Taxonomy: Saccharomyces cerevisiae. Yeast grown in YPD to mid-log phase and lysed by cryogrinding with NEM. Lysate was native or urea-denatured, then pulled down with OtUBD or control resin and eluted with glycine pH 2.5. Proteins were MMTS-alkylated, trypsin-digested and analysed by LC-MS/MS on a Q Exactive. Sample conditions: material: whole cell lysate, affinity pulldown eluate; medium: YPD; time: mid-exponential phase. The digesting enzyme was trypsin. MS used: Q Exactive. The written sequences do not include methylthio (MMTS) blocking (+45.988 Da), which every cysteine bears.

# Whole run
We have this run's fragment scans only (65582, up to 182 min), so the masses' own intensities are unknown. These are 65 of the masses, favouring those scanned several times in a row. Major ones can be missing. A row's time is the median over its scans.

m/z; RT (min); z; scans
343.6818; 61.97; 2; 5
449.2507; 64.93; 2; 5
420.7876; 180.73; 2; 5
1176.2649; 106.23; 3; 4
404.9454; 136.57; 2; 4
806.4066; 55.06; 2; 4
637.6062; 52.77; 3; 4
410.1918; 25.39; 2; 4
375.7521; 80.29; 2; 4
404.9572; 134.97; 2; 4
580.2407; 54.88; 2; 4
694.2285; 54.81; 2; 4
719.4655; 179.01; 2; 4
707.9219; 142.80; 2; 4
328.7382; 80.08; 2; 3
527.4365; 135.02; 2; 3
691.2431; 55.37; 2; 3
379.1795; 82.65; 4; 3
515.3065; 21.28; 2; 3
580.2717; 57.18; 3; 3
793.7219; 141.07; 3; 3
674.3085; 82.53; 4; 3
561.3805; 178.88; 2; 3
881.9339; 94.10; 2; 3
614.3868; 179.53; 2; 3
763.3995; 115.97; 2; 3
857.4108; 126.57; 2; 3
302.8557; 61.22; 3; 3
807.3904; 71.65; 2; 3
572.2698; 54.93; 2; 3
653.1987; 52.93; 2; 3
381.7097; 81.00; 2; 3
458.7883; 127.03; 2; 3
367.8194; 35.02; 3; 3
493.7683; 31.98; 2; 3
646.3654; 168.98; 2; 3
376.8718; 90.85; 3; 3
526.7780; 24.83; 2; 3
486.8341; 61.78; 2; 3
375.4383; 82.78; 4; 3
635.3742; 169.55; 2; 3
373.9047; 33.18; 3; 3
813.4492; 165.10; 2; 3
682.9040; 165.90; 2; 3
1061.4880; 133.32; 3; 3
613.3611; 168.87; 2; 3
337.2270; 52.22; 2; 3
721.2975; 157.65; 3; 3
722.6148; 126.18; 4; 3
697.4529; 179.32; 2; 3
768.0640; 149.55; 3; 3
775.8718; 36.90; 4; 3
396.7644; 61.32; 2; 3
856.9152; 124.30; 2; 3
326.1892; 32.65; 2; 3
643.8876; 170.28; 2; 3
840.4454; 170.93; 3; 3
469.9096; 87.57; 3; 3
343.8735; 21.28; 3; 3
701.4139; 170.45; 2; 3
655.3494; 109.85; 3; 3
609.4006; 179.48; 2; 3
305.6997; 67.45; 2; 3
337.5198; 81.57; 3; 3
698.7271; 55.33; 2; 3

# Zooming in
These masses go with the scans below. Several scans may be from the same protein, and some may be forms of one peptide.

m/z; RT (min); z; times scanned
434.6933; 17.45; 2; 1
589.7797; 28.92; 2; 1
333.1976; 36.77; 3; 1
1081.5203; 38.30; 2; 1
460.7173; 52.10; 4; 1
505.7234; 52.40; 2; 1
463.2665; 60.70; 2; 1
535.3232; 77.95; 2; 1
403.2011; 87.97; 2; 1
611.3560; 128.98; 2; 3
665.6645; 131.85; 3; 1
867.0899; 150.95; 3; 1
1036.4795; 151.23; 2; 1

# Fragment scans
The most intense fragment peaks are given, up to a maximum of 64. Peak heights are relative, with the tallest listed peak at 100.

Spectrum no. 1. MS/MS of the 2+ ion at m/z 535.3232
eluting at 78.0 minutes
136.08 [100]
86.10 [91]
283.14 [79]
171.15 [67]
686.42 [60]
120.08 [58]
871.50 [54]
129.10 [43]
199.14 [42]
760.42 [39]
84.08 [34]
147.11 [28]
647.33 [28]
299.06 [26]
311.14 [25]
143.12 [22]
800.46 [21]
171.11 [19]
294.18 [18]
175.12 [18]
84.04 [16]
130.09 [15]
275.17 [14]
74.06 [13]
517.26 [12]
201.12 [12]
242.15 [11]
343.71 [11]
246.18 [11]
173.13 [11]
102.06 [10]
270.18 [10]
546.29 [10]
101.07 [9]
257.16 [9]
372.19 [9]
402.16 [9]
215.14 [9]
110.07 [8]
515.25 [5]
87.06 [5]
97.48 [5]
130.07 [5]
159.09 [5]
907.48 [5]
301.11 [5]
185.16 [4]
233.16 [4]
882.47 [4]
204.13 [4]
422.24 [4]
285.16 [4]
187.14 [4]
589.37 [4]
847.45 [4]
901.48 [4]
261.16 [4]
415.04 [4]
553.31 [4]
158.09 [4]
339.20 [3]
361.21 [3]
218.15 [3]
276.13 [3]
Matched peaks:
175.12: y1
589.37: y5
686.42: y6
343.71: y6++
800.46: y7
871.50: y8
199.14: b2
270.18: b3
158.09: y1-NH3
171.15: a2
285.16: internal VAN
74.06: imm. T
86.10: imm. L/I
87.06: imm. N
ID: VVANPTLSLR
Match probability: 0.99
From: Cytokinesis protein 2 (HOF1, Q05080)

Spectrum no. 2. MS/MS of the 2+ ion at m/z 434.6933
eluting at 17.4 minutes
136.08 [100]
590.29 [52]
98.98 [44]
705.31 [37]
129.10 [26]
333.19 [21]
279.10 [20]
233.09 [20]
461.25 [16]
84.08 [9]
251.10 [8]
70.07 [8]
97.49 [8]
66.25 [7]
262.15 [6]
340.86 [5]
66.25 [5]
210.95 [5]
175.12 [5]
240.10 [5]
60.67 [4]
Matched peaks:
175.12: y1
262.15: y2
333.19: y3
461.25: y4
590.29: y5
705.31: y6
279.10: b2
251.10: a2
136.08: imm. Y
ID: YDEQASR
Match probability: 0.99
From: Protein SEY1 (SEY1, Q99287)

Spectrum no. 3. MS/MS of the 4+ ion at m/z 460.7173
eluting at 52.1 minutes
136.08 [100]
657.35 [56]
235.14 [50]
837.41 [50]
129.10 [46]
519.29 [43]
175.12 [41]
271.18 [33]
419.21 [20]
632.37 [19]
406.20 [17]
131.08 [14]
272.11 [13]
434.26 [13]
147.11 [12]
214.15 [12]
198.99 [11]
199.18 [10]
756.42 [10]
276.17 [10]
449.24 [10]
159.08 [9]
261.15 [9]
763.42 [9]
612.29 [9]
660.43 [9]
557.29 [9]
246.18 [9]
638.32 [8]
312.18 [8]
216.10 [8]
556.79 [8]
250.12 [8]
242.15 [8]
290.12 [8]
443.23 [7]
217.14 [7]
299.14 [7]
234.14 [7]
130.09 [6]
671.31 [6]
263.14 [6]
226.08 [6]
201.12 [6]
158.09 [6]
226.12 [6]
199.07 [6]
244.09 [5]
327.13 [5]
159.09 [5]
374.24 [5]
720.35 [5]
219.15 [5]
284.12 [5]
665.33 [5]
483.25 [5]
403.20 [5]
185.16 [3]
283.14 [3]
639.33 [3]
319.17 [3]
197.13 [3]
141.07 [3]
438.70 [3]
Matched peaks:
175.12: y1
312.18: y2
449.24: y3
612.29: y4
837.41: y6
419.21: y6++
483.25: y7++
556.79: y8++
638.32: y9++
159.08: b2
158.09: y1-NH3
141.07: b2-H2O
131.08: a2
136.08: imm. Y
557.29: y8++ iso1
ID: GTENYYFKPQYHHR
Match probability: 0.99
From: Protein SEY1 (SEY1, Q99287)

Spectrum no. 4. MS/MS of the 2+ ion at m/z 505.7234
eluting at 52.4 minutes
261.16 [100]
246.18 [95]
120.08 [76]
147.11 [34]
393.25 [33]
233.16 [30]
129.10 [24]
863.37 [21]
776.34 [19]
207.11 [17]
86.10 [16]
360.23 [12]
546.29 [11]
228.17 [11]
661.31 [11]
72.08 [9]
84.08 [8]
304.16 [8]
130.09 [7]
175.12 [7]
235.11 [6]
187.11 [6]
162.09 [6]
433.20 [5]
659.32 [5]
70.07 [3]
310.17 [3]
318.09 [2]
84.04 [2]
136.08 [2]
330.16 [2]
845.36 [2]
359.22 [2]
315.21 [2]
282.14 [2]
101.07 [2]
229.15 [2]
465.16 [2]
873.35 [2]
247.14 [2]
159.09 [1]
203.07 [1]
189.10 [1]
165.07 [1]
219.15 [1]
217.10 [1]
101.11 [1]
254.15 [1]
Matched peaks:
175.12: y1
304.16: y2
433.20: y3
546.29: y4
661.31: y5
776.34: y6
863.37: y7
235.11: b2
465.16: b4
845.36: y7-H2O
217.10: b2-H2O
207.11: a2
318.09: internal SDD
84.04: imm. E-H2O
86.10: imm. L/I
120.08: imm. F
ID: FSDDIEER
Match probability: 0.99
From: Protein SEY1 (SEY1, Q99287)

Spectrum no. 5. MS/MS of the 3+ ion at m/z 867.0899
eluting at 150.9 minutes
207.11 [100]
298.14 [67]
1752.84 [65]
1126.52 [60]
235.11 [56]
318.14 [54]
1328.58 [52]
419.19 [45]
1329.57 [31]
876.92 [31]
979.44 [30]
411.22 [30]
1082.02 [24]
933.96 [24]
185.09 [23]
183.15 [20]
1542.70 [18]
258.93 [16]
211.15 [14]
Matched peaks:
979.44: y8
1126.52: y9
1328.58: y11
1542.70: y13
1752.84: y15
876.92: y15++
235.11: b2
1082.02: b20++
318.14: b3-H2O
419.19: b4-H2O
207.11: a2
183.15: internal LP-CO
185.09: internal PS
211.15: internal LP
298.14: internal PAE
411.22: internal PAEL
ID: SFTTPAELPITISDFPSKDDFDR
Match probability: 0.90
From: Vacuolar membrane-associated protein IML1 (IML1, P47170)

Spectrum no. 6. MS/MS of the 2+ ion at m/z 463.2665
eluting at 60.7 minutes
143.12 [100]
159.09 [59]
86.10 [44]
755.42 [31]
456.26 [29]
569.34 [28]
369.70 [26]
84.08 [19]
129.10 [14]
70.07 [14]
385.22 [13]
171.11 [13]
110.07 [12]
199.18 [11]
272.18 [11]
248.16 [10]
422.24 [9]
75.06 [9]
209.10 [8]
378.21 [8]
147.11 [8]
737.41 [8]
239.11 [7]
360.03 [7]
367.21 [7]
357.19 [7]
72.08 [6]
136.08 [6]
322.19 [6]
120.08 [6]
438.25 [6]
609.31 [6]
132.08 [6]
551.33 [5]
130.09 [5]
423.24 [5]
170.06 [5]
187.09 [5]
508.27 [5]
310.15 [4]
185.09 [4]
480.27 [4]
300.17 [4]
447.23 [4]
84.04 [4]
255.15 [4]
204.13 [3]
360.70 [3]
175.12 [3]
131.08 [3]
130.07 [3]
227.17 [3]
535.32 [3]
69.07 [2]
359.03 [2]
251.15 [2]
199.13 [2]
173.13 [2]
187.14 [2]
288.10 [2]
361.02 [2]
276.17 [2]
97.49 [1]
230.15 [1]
Matched peaks:
147.11: y1
248.16: y2
385.22: y3
456.26: y4
569.34: y5
755.42: y6
378.21: y6++
171.11: b2
357.19: b3
129.10: y1-H2O
130.09: y1-NH3
230.15: y2-H2O
367.21: y3-H2O
438.25: y4-H2O
551.33: y5-H2O
737.41: y6-H2O
369.70: y6-NH3++
143.12: a2
209.10: internal AH
239.11: internal HT
272.18: internal IW-CO
300.17: internal IW
310.15: internal AHT
322.19: internal LAH
423.24: internal LAHT
508.27: internal WLAH
84.08: imm. K-NH3
86.10: imm. L/I
110.07: imm. H
159.09: imm. W
ID: GIWLAHTK
Match probability: 0.99
From: Protein SEY1 (SEY1, Q99287)

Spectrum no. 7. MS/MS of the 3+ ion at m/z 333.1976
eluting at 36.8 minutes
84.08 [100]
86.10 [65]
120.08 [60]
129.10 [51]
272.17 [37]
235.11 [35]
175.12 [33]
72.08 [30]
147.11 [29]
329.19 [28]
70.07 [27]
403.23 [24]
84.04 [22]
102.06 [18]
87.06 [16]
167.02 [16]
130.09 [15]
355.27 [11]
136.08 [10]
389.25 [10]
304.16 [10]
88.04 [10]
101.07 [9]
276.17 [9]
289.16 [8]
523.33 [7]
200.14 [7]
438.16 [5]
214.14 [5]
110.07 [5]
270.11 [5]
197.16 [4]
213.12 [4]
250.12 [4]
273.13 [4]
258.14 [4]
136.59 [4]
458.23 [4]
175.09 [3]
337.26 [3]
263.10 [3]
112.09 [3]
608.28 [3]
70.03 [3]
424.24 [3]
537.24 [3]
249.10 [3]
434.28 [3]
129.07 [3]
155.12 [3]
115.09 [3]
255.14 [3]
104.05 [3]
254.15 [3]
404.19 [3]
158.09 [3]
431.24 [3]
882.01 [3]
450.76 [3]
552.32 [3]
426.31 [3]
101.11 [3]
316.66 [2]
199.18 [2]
Matched peaks:
175.12: y1
272.17: y2
136.59: y2++
329.19: y3
458.23: y4
355.27: b3
426.31: b4
158.09: y1-NH3
255.14: y2-NH3
337.26: b3-H2O
523.33: b5-NH3
403.23: b8-H2O++
101.11: a1
70.07: imm. P
84.04: imm. E-H2O
84.08: imm. K-NH3
86.10: imm. L/I
87.06: imm. N
102.06: imm. E
112.09: imm. R-NH3
ID: KLLANEGPR
Match probability: 0.99
From: Mitochondrial glycine transporter YMC1 (YMC1, P32331)

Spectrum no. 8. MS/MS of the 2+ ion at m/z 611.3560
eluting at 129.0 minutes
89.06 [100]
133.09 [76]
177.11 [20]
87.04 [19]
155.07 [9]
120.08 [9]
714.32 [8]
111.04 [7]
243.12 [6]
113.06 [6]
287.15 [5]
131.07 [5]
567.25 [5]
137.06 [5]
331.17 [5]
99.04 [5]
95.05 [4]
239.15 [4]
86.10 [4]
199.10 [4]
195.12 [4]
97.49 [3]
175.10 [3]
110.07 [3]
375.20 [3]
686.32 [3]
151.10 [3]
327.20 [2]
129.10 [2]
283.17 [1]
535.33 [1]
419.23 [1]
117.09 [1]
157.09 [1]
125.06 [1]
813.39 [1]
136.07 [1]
Matched peaks: no assignments
ID: no reliable match

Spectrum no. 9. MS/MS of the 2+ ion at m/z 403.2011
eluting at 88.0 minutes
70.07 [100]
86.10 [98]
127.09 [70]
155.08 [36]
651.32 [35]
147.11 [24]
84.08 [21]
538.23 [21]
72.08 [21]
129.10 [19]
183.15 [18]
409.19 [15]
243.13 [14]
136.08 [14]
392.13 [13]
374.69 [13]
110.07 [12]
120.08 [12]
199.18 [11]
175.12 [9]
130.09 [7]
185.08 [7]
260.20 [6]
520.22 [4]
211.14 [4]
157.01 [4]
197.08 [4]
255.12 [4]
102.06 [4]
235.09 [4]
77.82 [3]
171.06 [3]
Matched peaks:
147.11: y1
260.20: y2
409.19: y3
538.23: y4
651.32: y5
374.69: y6++
155.08: b2
129.10: y1-H2O
130.09: y1-NH3
520.22: y4-H2O
127.09: a2
183.15: internal PL-CO
211.14: internal PL
243.13: internal LE
392.13: internal LEC
70.07: imm. P
84.08: imm. K-NH3
86.10: imm. L/I
102.06: imm. E
ID: GPLECIK
Match probability: 0.99
From: Mitochondrial glycine transporter YMC1 (YMC1, P32331)

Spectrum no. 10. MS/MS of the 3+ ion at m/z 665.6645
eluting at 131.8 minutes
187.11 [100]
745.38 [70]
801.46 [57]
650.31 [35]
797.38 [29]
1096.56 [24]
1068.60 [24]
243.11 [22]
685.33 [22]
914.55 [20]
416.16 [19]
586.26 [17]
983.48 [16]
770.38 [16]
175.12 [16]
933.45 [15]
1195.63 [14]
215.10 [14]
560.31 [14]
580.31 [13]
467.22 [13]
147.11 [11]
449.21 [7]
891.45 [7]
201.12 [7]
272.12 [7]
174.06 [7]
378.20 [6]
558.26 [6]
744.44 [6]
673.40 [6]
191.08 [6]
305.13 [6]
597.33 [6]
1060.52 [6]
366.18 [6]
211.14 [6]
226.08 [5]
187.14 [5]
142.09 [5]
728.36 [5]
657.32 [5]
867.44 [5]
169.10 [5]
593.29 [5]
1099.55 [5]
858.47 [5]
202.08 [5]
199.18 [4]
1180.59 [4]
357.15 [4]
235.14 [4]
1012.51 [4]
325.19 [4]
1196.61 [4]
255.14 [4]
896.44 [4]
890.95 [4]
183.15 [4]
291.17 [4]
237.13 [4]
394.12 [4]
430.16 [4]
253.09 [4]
Matched peaks:
147.11: y1
291.17: y3
378.20: y4
593.29: y6
650.31: y7
797.38: y8
896.44: y9
983.48: y10
1096.56: y11
1195.63: y12
890.95: y17++
215.10: b2
272.12: b3
1012.51: b9
1099.55: b10
1180.59: b11-H2O
187.11: a2
201.12: internal IS
237.13: internal HV
416.16: internal DYH
891.45: y17++ iso1
ID: DVGLDYHVISVFGSQSSGK
Match probability: 0.99
From: Protein SEY1 (SEY1, Q99287)

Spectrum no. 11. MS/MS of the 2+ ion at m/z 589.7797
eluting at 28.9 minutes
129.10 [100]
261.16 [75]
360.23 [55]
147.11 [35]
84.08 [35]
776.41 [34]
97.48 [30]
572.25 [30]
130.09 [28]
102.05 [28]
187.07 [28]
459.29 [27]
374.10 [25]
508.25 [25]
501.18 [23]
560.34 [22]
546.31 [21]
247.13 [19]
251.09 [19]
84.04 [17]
Matched peaks:
147.11: y1
261.16: y2
360.23: y3
459.29: y4
560.34: y5
776.41: y7
129.10: y1-H2O
130.09: y1-NH3
102.05: a1
187.07: internal GE
84.04: imm. E-H2O
84.08: imm. K-NH3
ID: ESGESETVVNK
Match probability: 0.99
From: Vacuolar membrane-associated protein IML1 (IML1, P47170)

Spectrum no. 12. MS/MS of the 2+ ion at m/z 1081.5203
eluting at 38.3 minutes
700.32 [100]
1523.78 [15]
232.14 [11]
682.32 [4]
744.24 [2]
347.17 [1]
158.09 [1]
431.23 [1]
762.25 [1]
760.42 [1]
Matched peaks: no assignments
ID: none found

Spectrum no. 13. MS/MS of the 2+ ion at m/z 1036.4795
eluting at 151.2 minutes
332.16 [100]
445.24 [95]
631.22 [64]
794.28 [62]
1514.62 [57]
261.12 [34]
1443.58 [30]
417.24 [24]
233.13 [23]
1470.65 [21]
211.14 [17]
Matched peaks:
631.22: y5
794.28: y6
1443.58: y13
1514.62: y14
211.14: b2
445.24: b4
261.12: internal PY
332.16: internal PYA
ID: LPYAIAGSGSTFIYGYCDK
Match probability: 0.90
From: Proteasome subunit beta type-1 (PRE3, P38624)

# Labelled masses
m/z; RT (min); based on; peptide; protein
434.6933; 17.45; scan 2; YDEQASR; SEY1
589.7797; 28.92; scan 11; ESGESETVVNK; IML1
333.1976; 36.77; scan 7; KLLANEGPR; YMC1
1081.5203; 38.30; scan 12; unassigned; -
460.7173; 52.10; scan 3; GTENYYFKPQYHHR; SEY1
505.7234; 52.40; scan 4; FSDDIEER; SEY1
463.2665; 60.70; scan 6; GIWLAHTK; SEY1
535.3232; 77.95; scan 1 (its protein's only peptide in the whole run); VVANPTLSLR; HOF1 (rests on one peptide)
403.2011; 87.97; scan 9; GPLECIK; YMC1
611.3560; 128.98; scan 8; unassigned; -
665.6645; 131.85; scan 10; DVGLDYHVISVFGSQSSGK; SEY1
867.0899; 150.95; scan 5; SFTTPAELPITISDFPSKDDFDR; IML1
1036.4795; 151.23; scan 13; LPYAIAGSGSTFIYGYCDK; PRE3

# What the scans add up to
- Scans 2, 3, 4, 6 and 10: 5 peptides of Protein SEY1 (SEY1, Q99287). These scans cover residues 32-50, 77-84, 253-266, 347-353 and 445-452 of its 776 residues.
- Scans 5 and 11: 2 peptides of Vacuolar membrane-associated protein IML1 (IML1, P47170). These scans cover residues 888-910 and 964-974 of its 1584 residues.
- Scans 7 and 9: 2 peptides of Mitochondrial glycine transporter YMC1 (YMC1, P32331). These scans cover residues 68-76 and 162-168 of its 307 residues.